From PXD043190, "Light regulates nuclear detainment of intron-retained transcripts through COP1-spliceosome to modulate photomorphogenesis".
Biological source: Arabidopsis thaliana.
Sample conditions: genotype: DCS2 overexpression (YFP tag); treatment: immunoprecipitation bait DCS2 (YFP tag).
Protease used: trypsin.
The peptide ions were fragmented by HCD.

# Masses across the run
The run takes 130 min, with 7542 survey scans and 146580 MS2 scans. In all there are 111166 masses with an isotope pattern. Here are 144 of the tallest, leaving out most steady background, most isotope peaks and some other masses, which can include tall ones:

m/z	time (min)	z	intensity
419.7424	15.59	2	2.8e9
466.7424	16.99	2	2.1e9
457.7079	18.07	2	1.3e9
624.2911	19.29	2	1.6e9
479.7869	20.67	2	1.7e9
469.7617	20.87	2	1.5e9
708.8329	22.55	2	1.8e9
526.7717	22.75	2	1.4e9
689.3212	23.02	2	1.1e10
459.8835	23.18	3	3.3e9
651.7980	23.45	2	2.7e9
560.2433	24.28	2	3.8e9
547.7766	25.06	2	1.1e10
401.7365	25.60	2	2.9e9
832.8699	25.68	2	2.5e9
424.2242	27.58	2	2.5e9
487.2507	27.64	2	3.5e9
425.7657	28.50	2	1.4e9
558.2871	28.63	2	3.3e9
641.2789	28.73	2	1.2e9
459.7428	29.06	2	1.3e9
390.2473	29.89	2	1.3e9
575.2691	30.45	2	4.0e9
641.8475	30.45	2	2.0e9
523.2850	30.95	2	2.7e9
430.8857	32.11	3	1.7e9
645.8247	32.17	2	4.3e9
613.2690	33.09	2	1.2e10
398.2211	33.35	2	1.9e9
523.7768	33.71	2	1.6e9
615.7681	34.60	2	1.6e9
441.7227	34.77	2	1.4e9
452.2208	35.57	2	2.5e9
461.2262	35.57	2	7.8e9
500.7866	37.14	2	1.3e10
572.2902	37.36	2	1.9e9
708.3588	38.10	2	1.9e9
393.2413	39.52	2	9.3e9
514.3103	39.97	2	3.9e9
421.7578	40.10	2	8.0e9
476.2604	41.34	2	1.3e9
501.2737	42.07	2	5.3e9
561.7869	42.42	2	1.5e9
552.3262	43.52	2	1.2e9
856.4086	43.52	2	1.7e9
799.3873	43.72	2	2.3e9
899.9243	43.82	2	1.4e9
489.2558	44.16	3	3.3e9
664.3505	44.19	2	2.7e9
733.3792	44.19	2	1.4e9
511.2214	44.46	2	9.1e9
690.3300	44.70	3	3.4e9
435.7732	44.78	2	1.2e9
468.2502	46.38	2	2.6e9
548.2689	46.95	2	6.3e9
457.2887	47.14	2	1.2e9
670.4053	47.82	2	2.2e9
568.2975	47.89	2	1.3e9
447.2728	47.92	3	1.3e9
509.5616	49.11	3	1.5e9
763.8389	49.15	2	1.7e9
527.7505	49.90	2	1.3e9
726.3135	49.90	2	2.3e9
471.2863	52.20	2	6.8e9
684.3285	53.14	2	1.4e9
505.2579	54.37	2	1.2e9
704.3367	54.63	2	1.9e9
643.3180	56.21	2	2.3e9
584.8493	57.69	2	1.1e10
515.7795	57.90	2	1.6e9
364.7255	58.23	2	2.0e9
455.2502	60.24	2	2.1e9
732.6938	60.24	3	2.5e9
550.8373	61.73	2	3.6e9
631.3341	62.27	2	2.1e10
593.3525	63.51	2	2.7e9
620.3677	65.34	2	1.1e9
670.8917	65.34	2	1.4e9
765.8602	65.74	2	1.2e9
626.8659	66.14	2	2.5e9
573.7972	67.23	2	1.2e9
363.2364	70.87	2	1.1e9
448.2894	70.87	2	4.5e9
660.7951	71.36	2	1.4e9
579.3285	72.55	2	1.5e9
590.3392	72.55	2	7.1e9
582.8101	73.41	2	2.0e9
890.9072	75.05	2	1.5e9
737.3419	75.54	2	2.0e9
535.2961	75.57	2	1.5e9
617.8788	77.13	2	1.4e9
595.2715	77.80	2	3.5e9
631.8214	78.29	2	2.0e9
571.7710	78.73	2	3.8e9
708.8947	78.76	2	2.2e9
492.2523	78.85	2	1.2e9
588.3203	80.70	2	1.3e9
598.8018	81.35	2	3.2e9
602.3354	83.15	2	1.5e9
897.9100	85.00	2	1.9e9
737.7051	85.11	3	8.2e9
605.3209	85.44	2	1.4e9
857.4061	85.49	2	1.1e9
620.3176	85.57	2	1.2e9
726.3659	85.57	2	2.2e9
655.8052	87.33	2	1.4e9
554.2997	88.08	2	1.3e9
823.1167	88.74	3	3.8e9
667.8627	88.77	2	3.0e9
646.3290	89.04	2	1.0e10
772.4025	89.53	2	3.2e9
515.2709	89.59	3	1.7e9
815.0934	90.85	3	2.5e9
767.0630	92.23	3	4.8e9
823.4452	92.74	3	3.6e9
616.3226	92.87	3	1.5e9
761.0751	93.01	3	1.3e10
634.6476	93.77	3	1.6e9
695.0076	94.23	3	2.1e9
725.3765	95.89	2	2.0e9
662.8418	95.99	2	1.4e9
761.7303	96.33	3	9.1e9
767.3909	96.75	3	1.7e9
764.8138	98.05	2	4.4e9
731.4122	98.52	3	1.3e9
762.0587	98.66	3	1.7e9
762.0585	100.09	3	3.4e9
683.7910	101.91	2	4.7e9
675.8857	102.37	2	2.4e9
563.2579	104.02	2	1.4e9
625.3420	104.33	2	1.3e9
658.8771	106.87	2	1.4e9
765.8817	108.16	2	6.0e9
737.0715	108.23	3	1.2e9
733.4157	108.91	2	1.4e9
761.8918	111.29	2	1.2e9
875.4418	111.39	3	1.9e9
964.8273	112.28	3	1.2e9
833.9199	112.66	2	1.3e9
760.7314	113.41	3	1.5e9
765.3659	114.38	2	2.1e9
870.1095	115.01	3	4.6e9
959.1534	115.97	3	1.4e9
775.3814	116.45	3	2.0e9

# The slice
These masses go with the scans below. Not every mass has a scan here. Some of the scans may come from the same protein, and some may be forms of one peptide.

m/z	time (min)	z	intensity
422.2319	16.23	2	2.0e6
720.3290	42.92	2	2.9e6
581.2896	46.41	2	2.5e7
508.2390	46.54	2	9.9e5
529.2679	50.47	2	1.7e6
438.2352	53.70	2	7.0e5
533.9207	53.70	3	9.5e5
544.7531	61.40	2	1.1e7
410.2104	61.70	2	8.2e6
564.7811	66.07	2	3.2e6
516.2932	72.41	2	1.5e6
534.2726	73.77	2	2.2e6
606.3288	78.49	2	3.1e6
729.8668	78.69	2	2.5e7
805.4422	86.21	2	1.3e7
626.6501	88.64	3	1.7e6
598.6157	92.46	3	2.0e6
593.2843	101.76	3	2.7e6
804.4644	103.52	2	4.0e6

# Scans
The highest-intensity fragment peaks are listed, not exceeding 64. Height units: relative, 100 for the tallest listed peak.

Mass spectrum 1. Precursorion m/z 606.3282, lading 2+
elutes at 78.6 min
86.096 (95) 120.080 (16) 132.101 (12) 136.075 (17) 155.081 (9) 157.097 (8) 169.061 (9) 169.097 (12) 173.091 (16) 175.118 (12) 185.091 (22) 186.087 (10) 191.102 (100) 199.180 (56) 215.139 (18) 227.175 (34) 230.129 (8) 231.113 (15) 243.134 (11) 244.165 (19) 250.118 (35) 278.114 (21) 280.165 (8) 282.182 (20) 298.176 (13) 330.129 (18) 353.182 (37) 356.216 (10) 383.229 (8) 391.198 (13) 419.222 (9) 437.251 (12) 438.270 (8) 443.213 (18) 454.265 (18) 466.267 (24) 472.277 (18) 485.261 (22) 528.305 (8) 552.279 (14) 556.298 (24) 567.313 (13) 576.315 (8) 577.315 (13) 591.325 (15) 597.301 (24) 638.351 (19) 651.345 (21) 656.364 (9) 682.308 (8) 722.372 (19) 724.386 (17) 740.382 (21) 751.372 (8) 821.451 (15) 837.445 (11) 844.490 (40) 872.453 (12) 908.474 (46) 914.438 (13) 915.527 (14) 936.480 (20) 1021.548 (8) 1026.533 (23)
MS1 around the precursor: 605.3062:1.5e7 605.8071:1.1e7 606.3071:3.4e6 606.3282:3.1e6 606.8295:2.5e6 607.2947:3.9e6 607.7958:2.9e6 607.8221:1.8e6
Proposed peptide: LLEEAPSPALTA
Confidence: 0.99
Other contenders: none close
Peaks accounted for:
mz,ion
86.10,L/I immonium
157.10,int. PS-CO
169.10,int. AP
173.09,y2-H2O
185.09,int. PS
191.10,y2
199.18,a2
215.14,int. LT
227.18,b2
243.13,int. LE
282.18,int. PAL
330.13,int. EEA
353.18,int. APSP
356.22,b3
383.23,int. PALT
443.21,int. LEEA
454.27,y5-H2O
466.27,int. PSPAL
472.28,y5
485.26,b4
528.31,a5
556.30,b5
567.31,int. PSPALT
638.35,y7-H2O
656.36,y7
722.37,b7-H2O
740.38,b7
837.45,b8
908.47,b9
1021.55,b10

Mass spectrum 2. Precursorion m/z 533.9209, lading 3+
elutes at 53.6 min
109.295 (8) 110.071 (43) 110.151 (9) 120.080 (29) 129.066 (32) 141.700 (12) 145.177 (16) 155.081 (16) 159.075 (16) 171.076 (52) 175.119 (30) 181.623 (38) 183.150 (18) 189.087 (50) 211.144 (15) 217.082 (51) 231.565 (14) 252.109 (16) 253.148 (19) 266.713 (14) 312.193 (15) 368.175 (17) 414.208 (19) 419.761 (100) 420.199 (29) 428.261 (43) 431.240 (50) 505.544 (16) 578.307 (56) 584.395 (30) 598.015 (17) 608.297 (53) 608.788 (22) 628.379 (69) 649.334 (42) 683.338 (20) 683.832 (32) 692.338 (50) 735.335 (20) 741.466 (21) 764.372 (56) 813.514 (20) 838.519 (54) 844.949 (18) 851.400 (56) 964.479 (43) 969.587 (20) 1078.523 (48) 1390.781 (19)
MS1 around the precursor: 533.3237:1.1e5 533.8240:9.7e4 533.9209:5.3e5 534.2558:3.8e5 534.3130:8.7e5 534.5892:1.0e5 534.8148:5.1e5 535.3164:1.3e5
Proposed peptide: TDPAHNLSDAFQQR
Confidence: 0.99
Other contenders: none close
Peaks accounted for:
mz,ion
110.07,H immonium
120.08,F immonium
175.12,y1
189.09,a2
217.08,b2
252.11,int. HN
414.21,y3-NH3
420.20,int. PAHN
431.24,y3
578.31,y4
608.30,y10++
649.33,y5
683.34,y12-H2O++
683.83,y12-NH3++
692.34,y12++
764.37,y6
851.40,y7
964.48,y8
1078.52,y9

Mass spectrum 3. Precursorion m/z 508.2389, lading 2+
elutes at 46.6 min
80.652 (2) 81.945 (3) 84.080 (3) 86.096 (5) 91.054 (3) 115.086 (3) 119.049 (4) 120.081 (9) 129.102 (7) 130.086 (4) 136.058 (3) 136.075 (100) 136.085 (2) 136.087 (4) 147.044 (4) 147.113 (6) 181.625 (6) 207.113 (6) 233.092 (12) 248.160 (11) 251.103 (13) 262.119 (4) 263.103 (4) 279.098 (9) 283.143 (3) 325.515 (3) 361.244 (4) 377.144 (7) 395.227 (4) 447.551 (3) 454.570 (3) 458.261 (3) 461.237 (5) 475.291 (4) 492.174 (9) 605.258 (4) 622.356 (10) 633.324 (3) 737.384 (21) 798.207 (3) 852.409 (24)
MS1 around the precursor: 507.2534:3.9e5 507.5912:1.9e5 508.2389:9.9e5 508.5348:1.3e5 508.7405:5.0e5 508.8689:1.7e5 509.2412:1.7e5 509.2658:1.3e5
Proposed peptide: YDDFNITK
Confidence: 0.99
Other contenders: none close
Peaks accounted for:
mz,ion
84.08,K-NH3 immonium
86.10,L/I immonium
120.08,F immonium
129.10,y1-H2O
130.09,y1-NH3
136.08,Y immonium
147.11,y1
248.16,y2
251.10,a2
262.12,int. FN
263.10,int. DF
279.10,b2
361.24,y3
377.14,int. DFN
458.26,y4-NH3
475.29,y4
492.17,int. DDFN
622.36,y5
737.38,y6
852.41,y7

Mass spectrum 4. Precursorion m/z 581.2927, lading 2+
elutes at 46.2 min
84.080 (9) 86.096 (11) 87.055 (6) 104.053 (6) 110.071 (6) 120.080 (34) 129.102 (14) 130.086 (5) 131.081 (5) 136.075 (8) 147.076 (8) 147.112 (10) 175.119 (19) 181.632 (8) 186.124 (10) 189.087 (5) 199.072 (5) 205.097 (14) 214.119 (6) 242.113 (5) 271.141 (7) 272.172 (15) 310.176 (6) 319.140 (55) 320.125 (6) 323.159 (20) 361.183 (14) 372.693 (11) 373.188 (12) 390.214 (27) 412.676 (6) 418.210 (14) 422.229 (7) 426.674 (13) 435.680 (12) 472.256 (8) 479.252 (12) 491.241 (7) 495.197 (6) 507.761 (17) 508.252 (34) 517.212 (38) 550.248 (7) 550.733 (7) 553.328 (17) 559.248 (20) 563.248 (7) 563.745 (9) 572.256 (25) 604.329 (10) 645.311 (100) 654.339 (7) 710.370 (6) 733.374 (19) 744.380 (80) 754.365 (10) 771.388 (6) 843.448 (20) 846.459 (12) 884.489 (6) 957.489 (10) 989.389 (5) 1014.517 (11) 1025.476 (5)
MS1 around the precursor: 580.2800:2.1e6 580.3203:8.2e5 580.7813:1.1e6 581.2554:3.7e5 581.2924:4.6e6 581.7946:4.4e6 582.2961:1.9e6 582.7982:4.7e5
Proposed peptide: FGNVVHFGER
Confidence: 0.99
Other contenders: none close
Peaks accounted for:
mz,ion
87.06,N immonium
110.07,H immonium
120.08,F immonium
175.12,y1
186.12,int. NV-CO
205.10,b2
214.12,int. NV
271.14,int. GNV
319.14,b3
323.16,y5++
361.18,y3
372.69,y6++
390.21,a4
418.21,b4
422.23,y7++
479.25,y8++
507.76,y9++
508.25,y4
645.31,y5
654.34,b6
744.38,y6
843.45,y7
957.49,y8
1014.52,y9

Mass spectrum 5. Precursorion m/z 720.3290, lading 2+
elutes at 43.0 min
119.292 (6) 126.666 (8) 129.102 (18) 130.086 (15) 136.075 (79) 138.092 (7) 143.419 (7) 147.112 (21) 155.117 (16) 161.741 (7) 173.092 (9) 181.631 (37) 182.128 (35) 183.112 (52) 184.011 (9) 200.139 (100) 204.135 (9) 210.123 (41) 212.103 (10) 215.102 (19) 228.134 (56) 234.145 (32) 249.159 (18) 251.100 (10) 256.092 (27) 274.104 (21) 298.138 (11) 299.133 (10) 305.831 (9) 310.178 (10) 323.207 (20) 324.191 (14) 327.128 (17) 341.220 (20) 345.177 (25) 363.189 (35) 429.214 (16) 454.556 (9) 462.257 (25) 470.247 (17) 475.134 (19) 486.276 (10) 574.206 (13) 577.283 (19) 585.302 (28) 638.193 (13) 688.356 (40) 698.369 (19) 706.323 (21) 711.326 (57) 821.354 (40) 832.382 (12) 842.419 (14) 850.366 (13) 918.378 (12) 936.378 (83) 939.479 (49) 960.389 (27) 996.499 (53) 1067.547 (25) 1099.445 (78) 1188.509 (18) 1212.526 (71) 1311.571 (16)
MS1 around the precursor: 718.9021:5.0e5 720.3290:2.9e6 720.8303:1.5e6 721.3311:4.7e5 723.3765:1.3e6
Proposed peptide: QVLYDDEDVESK
Confidence: 0.99
Other contenders: none close
Peaks accounted for:
mz,ion
129.10,y1-H2O
130.09,y1-NH3
136.08,Y immonium
147.11,y1
200.14,a2
210.12,b2-H2O
215.10,int. DV
228.13,b2
234.15,y2
323.21,b3-H2O
324.19,b3-NH3
341.22,b3
345.18,y3-H2O
363.19,y3
462.26,y4
475.13,int. DDED
486.28,b4-H2O
577.28,y5
706.32,y6
711.33,prec-H2O++
821.35,y7
918.38,y8-H2O
936.38,y8
960.39,b8-H2O
1099.45,y9
1188.51,b10-H2O
1212.53,y10

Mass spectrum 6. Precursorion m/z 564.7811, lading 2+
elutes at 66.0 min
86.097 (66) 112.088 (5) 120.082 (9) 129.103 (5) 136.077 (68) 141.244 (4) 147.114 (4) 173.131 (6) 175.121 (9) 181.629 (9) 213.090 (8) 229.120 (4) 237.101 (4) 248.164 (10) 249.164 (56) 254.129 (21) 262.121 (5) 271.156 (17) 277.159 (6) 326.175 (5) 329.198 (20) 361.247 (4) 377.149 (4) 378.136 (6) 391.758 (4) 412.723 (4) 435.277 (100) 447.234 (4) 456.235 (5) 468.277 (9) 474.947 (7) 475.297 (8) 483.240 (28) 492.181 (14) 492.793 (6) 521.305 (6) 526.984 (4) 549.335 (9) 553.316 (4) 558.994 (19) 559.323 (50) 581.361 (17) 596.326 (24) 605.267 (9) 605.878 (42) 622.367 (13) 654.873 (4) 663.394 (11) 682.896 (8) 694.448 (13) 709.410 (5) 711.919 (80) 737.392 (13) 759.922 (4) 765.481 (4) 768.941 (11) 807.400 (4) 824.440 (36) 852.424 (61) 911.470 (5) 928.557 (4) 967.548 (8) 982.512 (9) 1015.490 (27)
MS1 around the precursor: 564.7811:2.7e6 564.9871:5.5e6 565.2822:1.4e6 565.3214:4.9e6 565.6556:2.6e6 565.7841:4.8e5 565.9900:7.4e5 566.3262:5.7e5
Against scan 3, the neutral mass is about 113.08 Da heavier. Shared peaks include that scan's y1, y2, y3, y4, y5, y6 and y7.
Proposed peptide: LYDDFNITK
Confidence: 0.99
Other contenders: none close
Peaks accounted for:
mz,ion
86.10,L/I immonium
120.08,F immonium
129.10,y1-H2O
136.08,Y immonium
147.11,y1
248.16,y2
249.16,a2
277.16,b2
361.25,y3
377.15,int. DFN
378.14,int. DDF
475.30,y4
492.18,int. DDFN
622.37,y5
737.39,y6
852.42,y7
1015.49,y8

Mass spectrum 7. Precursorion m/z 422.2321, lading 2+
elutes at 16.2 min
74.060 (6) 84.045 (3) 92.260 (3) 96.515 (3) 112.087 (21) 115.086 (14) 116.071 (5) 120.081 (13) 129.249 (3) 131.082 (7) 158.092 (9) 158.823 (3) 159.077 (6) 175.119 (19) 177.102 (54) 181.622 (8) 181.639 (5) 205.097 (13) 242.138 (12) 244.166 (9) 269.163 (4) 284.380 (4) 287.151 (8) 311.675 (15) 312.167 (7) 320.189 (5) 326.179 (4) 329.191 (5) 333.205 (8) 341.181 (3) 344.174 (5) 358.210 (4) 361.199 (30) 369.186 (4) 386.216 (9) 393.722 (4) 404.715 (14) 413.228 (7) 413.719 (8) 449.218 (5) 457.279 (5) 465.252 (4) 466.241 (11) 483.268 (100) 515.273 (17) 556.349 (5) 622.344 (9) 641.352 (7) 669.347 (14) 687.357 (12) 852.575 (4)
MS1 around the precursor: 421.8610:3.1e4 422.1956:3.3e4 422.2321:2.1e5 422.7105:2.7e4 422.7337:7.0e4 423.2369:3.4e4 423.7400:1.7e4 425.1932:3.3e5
Proposed peptide: GFRPGPGR
Confidence: 0.99
Other contenders: none close
Peaks accounted for:
mz,ion
112.09,R-NH3 immonium
120.08,F immonium
158.09,y1-NH3
175.12,y1
177.10,a2
205.10,b2
242.14,y5++
311.68,y6-NH3++
312.17,y3-NH3
320.19,y6++
329.19,y3
333.21,a3
344.17,b3-NH3
361.20,b3
369.19,y4-NH3
386.22,y4
393.72,y7++
413.23,prec-H2O++
413.72,prec-NH3++
466.24,y5-NH3
483.27,y5
515.27,b5
622.34,y6-NH3
641.35,a7
669.35,b7

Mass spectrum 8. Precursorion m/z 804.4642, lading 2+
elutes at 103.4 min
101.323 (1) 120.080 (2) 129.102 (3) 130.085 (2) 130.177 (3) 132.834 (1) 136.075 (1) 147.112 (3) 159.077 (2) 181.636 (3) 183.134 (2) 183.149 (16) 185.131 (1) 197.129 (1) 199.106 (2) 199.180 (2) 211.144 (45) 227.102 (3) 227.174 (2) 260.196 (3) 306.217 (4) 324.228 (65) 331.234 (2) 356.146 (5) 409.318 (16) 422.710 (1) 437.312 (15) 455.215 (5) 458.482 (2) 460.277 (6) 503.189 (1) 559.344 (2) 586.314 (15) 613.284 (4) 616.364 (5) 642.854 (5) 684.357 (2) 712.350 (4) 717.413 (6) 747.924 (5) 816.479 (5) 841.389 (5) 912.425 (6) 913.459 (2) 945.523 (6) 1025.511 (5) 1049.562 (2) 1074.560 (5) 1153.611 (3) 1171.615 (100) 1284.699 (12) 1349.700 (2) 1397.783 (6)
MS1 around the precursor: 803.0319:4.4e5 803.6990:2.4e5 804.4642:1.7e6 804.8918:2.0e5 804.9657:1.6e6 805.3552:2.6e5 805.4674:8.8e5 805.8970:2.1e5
Proposed peptide: LPLLPEEVTGVEALK
Confidence: 0.99
Other contenders: none close
Peaks accounted for:
mz,ion
129.10,y1-H2O
130.09,y1-NH3
147.11,y1
159.08,int. TG
183.15,a2
199.11,int. PE-CO
199.18,int. LL-CO
211.14,b2
227.10,int. PE
227.17,int. LL
260.20,y2
306.22,b3-H2O
324.23,b3
331.23,y3
356.15,int. PEE
409.32,a4
437.31,b4
455.22,int. PEEV
460.28,y4
559.34,y5
586.31,y11++
613.28,int. PEEVTG
616.36,y6
642.85,y12++
717.41,y7
747.92,y14++
816.48,y8
945.52,y9
1074.56,y10
1153.61,y11-H2O
1171.62,y11
1284.70,y12
1397.78,y13

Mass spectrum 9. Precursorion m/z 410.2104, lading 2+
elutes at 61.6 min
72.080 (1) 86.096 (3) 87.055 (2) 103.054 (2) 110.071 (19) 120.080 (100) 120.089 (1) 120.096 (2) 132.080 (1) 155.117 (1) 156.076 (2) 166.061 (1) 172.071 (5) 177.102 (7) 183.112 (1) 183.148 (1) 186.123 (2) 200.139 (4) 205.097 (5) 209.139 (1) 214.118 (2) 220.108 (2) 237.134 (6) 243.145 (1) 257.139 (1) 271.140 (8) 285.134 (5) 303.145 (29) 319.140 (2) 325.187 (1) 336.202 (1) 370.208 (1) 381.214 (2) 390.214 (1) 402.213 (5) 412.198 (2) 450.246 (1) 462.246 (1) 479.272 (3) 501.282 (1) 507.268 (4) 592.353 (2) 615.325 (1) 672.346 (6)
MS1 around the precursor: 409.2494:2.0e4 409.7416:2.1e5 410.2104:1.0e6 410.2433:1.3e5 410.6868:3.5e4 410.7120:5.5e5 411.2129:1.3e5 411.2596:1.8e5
Compared with scan 4, the neutral mass is about 342.16 Da lighter. The peaks in common include scan 4's b2 and b3. Shifted by that mass: that scan's y5 to 303.15 (y2 here), y6 to 402.21 (y3 here), y7 to 501.28 (y4 here), y8 to 615.33 (y5 here), y9 to 672.35 (y6 here).
Proposed peptide: FGNVVHF
Confidence: 0.98
Other contenders: none close
Peaks accounted for:
mz,ion
72.08,V immonium
87.06,N immonium
110.07,H immonium
120.08,F immonium
172.07,int. GN
177.10,a2
186.12,int. NV-CO
205.10,b2
209.14,int. VH-CO
214.12,int. NV
237.13,int. VH
271.14,int. GNV
285.13,y2-H2O
303.15,y2
319.14,b3
336.20,int. VVH
370.21,int. GNVV
402.21,y3
450.25,int. NVVH
501.28,y4
615.33,y5
672.35,y6

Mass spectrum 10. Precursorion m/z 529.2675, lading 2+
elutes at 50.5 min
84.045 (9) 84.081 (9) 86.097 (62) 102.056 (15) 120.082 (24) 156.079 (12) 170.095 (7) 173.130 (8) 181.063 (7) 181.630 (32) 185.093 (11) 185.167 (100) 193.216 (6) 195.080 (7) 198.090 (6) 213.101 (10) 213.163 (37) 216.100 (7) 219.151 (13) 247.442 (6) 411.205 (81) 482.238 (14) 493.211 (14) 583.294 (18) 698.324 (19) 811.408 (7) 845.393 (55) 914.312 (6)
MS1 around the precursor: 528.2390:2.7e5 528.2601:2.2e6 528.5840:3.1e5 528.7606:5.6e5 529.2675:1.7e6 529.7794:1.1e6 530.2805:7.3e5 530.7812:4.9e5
Proposed peptide: IVFDTAPTGH
Confidence: 0.99
Other contenders: none close
Peaks accounted for:
mz,ion
86.10,L/I immonium
120.08,F immonium
156.08,y1
185.17,a2
213.10,y2
213.16,b2
411.21,y4
482.24,y5
583.29,y6
698.32,y7
845.39,y8

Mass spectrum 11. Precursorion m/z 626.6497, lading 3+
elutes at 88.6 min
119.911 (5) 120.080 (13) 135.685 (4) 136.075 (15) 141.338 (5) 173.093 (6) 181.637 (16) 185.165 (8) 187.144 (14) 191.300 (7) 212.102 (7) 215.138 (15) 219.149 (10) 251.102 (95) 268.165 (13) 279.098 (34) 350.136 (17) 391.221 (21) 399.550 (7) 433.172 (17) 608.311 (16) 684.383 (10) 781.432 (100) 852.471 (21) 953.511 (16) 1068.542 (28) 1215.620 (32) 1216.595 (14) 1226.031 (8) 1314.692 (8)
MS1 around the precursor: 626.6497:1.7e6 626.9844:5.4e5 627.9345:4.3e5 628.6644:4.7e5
Proposed peptide: DYATIVFDTAPTGHTLR
Confidence: 0.99
Other contenders: none close
Peaks accounted for:
mz,ion
120.08,F immonium
136.08,Y immonium
173.09,int. AT
187.14,int. TI-CO
215.14,int. TI
251.10,a2
279.10,b2
350.14,b3
391.22,y7++
433.17,b4-H2O
608.31,y11++
684.38,y6
781.43,y7
852.47,y8
953.51,y9
1068.54,y10
1215.62,y11
1314.69,y12

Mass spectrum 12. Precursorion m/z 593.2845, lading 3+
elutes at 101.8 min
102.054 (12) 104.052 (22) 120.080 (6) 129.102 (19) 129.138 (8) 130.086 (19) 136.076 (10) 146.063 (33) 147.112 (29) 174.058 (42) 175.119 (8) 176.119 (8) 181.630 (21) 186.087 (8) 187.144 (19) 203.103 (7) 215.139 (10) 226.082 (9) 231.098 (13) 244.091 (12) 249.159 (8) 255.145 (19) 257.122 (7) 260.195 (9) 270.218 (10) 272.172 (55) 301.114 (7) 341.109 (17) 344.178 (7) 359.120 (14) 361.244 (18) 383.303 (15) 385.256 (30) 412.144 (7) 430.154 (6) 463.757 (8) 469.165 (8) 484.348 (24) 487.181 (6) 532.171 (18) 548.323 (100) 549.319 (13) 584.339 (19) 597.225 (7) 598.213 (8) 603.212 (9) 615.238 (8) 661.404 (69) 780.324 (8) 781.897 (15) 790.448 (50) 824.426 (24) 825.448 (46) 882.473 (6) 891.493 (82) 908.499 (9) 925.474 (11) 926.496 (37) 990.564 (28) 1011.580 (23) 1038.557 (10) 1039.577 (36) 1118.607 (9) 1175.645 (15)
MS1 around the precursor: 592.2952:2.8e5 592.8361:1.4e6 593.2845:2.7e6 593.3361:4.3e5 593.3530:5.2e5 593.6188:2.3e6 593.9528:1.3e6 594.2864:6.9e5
Proposed peptide: [Acetyl]-MENDAGQVTELYIPR
Confidence: 0.99
Other contenders: none close
Peaks accounted for:
mz,ion
102.05,E immonium
104.05,M immonium
136.08,Y immonium
146.06,a1
174.06,b1
175.12,y1
186.09,int. GQ
203.10,int. TE-CO
226.08,int. EN-H2O
231.10,int. TE
244.09,int. EN
255.15,y2-NH3
272.17,y2
301.11,int. NDA
341.11,int. END-H2O
359.12,int. END
385.26,y3
430.15,int. ENDA
532.17,b4
548.32,y4
603.21,b5
661.40,y5
790.45,y6
891.49,y7
990.56,y8
1118.61,y9
1175.65,y10

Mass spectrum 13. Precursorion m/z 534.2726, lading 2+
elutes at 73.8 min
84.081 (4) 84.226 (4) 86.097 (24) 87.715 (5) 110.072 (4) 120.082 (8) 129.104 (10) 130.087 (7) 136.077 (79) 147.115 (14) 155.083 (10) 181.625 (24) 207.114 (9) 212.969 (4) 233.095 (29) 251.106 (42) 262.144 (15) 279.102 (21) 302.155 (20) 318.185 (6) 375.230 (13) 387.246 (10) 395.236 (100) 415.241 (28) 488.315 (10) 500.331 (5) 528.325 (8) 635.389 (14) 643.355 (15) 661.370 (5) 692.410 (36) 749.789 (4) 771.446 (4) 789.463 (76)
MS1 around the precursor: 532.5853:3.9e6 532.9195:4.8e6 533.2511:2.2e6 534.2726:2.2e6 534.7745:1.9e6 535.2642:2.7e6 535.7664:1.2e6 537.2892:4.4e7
Proposed peptide: YDPGFLIDK
Confidence: 0.99
Other contenders: none close
Peaks accounted for:
mz,ion
84.08,K-NH3 immonium
86.10,L/I immonium
120.08,F immonium
129.10,y1-H2O
130.09,y1-NH3
136.08,Y immonium
147.12,y1
155.08,int. PG
251.11,a2
262.14,y2
279.10,b2
302.16,int. PGF
318.19,int. GFL
375.23,y3
395.24,y7++
415.24,int. PGFL
488.32,y4
528.33,int. PGFLI
635.39,y5
643.36,int. PGFLID
692.41,y6
771.45,y7-H2O
789.46,y7

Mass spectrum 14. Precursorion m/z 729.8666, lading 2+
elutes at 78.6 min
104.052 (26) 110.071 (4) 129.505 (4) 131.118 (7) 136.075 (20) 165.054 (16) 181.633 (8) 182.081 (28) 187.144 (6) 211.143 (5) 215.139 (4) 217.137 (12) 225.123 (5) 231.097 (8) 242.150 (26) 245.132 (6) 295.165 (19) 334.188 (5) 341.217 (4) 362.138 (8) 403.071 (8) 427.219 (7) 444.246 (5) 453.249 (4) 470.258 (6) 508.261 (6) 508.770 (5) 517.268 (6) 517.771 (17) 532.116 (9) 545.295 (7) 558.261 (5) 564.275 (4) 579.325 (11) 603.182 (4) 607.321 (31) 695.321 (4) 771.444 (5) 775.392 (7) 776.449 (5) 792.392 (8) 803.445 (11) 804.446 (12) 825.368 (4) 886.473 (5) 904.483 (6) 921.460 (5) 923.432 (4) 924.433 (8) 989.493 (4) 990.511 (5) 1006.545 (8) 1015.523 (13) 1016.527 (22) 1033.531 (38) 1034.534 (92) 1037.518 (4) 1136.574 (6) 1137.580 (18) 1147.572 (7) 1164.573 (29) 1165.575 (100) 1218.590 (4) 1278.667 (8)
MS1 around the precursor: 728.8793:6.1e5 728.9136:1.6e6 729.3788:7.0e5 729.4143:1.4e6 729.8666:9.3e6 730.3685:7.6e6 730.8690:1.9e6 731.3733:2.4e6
Proposed peptide: IQVEHPVTEMIY
Confidence: 0.99
Other contenders: none close
Peaks accounted for:
mz,ion
104.05,M immonium
110.07,H immonium
136.08,Y immonium
182.08,y1
225.12,b2-NH3
242.15,b2
295.17,y2
334.19,int. HPV
341.22,b3
362.14,int. TEM
427.22,int. PVTE
470.26,b4
508.26,b9-H2O++
517.27,b9++
558.26,int. PVTEM
579.33,a5
607.32,b5
803.45,b7
886.47,b8-H2O
904.48,b8
1015.52,b9-H2O
1033.53,b9
1136.57,a10
1164.57,b10

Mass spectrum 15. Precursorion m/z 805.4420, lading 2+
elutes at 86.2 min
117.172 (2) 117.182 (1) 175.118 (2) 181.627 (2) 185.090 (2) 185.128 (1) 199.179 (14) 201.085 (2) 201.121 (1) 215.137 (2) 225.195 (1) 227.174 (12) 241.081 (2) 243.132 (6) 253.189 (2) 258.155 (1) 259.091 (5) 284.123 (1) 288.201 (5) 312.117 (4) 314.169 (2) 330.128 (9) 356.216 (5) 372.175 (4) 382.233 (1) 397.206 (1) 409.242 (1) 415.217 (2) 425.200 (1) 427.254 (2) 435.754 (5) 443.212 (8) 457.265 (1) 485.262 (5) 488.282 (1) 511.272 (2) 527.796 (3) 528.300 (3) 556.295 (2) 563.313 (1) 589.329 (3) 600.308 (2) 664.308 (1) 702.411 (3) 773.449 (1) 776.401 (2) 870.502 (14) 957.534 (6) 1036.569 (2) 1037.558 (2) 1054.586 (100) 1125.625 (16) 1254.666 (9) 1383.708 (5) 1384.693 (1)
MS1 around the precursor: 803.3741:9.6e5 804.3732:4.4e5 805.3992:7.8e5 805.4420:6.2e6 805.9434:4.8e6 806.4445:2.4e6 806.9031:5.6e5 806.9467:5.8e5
Against scan 1, this peptide measures about 398.23 Da heavier. The peaks in common include scan 1's b2, b3, b4 and b5. Moved by the same mass: that scan's y2 to 589.33 (y5 here), y5 to 870.50 (y8 here), y7 to 1054.59 (y10 here).
Proposed peptide: LLEEAPSPALTAELR
Confidence: 0.99
Other contenders: none close
Peaks accounted for:
mz,ion
175.12,y1
185.09,int. PS
185.13,int. AL
199.18,a2
201.09,int. EA
215.14,int. LT
227.17,b2
241.08,int. EE-H2O
243.13,int. LE
259.09,int. EE
288.20,y2
312.12,int. EEA-H2O
314.17,int. AEL
330.13,int. EEA
356.22,b3
372.18,int. LEE
415.22,int. LTAE
435.75,y8++
443.21,int. LEEA
457.27,a4
485.26,b4
488.28,y4
527.80,y10++
528.30,a5
556.30,b5
563.31,y11++
589.33,y5
702.41,y6
773.45,y7
870.50,y8
957.53,y9
1036.57,y10-H2O
1037.56,y10-NH3
1054.59,y10
1125.63,y11
1254.67,y12
1383.71,y13

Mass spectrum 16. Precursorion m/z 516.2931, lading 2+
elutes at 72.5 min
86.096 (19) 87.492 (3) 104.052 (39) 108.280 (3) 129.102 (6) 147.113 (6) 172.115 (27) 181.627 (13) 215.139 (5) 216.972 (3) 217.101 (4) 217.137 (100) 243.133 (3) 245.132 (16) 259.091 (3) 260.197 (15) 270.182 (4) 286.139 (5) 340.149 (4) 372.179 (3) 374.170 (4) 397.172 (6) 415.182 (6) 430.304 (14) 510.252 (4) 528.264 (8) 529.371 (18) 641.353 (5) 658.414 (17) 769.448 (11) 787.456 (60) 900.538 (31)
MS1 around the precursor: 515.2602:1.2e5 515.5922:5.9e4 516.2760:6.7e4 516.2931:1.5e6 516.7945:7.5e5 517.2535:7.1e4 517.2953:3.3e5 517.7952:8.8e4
Proposed peptide: MLEEVGILK
Confidence: 0.99
Other contenders: none close
Peaks accounted for:
mz,ion
86.10,L/I immonium
104.05,M immonium
129.10,y1-H2O
147.11,y1
215.14,int. LE-CO
217.14,a2
243.13,int. LE
245.13,b2
259.09,int. EE
260.20,y2
270.18,int. VGI
286.14,int. EVG
372.18,int. LEE
374.17,b3
415.18,int. EEVG
430.30,y4
529.37,y5
658.41,y6
769.45,y7-H2O
787.46,y7
900.54,y8

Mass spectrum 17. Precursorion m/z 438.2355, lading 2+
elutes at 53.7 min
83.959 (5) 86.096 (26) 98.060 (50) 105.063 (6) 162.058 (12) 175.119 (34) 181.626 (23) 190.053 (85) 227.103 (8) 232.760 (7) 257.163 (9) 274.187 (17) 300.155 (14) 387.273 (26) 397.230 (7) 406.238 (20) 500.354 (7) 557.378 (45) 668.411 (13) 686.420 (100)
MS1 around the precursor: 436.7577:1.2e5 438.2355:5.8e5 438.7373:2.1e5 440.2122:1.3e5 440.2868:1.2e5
Proposed peptide: [Acetyl]-M[Oxidation]EGIIVR
Confidence: 0.99
Other contenders: none close
Peaks accounted for:
mz,ion
86.10,L/I immonium
162.06,a1
175.12,y1
190.05,b1
257.16,y2-NH3
274.19,y2
300.16,int. EGI
387.27,y3
406.24,prec-CH4SO++
500.35,y4
557.38,y5
668.41,y6-H2O
686.42,y6

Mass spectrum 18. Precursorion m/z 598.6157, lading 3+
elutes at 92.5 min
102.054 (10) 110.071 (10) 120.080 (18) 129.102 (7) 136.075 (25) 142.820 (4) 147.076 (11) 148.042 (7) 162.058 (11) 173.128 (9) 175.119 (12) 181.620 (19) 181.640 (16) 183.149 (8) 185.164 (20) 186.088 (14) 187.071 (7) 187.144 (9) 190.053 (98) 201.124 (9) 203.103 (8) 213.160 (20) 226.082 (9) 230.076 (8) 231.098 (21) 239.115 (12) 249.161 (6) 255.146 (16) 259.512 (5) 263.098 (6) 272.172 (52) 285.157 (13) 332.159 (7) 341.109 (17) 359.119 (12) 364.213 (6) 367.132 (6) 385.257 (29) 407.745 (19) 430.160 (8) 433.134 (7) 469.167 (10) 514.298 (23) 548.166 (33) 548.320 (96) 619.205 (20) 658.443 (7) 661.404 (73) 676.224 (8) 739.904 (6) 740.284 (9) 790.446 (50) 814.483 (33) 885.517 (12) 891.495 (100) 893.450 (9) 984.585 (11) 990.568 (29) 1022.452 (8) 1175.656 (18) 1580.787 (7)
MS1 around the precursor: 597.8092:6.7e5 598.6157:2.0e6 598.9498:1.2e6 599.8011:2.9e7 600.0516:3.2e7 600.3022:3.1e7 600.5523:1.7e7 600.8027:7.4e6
Compared with scan 12, the neutral mass is about 15.99 Da heavier. Recurring here: that scan's y1, y2, y3, y4, y5, y6, y7 and y8. Shifted by that mass: scan 12's b1 to 190.05, b4 to 548.17, b5 to 619.21.
Proposed peptide: [Acetyl]-M[Oxidation]ENDAGQVTELYIPR
Confidence: 0.99
Other contenders: none close
Peaks accounted for:
mz,ion
102.05,E immonium
136.08,Y immonium
162.06,a1
173.13,int. VT-CO
175.12,y1
186.09,int. GQ
187.07,int. DA
190.05,b1
201.12,int. VT
203.10,int. TE-CO
230.08,int. ND
231.10,int. TE
255.15,y2-NH3
272.17,y2
285.16,int. GQV
341.11,int. END-H2O
359.12,int. END
385.26,y3
430.16,int. ENDA
433.13,b3
548.17,b4
548.32,y4
619.21,b5
661.40,y5
676.22,b6
740.28,b7-CH4SO
790.45,y6
891.50,y7
990.57,y8

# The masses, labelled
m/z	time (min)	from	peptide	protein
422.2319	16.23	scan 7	GFRPGPGR	CAC2
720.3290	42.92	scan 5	QVLYDDEDVESK	GET3A
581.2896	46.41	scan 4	FGNVVHFGER	CAC2
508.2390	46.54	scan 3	YDDFNITK	GET3A
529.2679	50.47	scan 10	IVFDTAPTGH	GET3A (or a close relative)
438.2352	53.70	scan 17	[Acetyl]-M[Oxidation]EGIIVR	OTU2
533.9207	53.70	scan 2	TDPAHNLSDAFQQR	GET3A
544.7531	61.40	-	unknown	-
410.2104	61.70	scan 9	FGNVVHF	CAC2
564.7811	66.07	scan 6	LYDDFNITK	GET3A
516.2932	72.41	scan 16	MLEEVGILK	At2g30170
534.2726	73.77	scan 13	YDPGFLIDK	At2g30170
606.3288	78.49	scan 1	LLEEAPSPALTA	CAC2
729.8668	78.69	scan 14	IQVEHPVTEMIY	CAC2
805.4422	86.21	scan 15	LLEEAPSPALTAELR	CAC2
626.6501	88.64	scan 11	DYATIVFDTAPTGHTLR	GET3A
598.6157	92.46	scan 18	[Acetyl]-M[Oxidation]ENDAGQVTELYIPR	RPS21B
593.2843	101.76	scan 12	[Acetyl]-MENDAGQVTELYIPR	RPS21B
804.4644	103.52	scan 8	LPLLPEEVTGVEALK	GET3A

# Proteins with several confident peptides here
- Scans 1, 4, 7, 9, 14 and 15: 6 peptides of Biotin carboxylase, chloroplastic (CAC2, O04983). These scans cover residues 290-299, 310-324, 365-376 and 419-426 of its 537 residues.
- Scans 2, 3, 5, 6, 8, 10 and 11: 7 peptides of ATPase GET3A (GET3A, Q949M9). These scans cover residues 55-68, 133-149, 254-265 and 284-307 of its 353 residues. 1 of the peptides could also come from a close relative.
- Scans 13 and 16: 2 peptides of Probable protein phosphatase 2C 26 (At2g30170, O64730). These scans cover residues 116-124 and 141-149 of its 298 residues.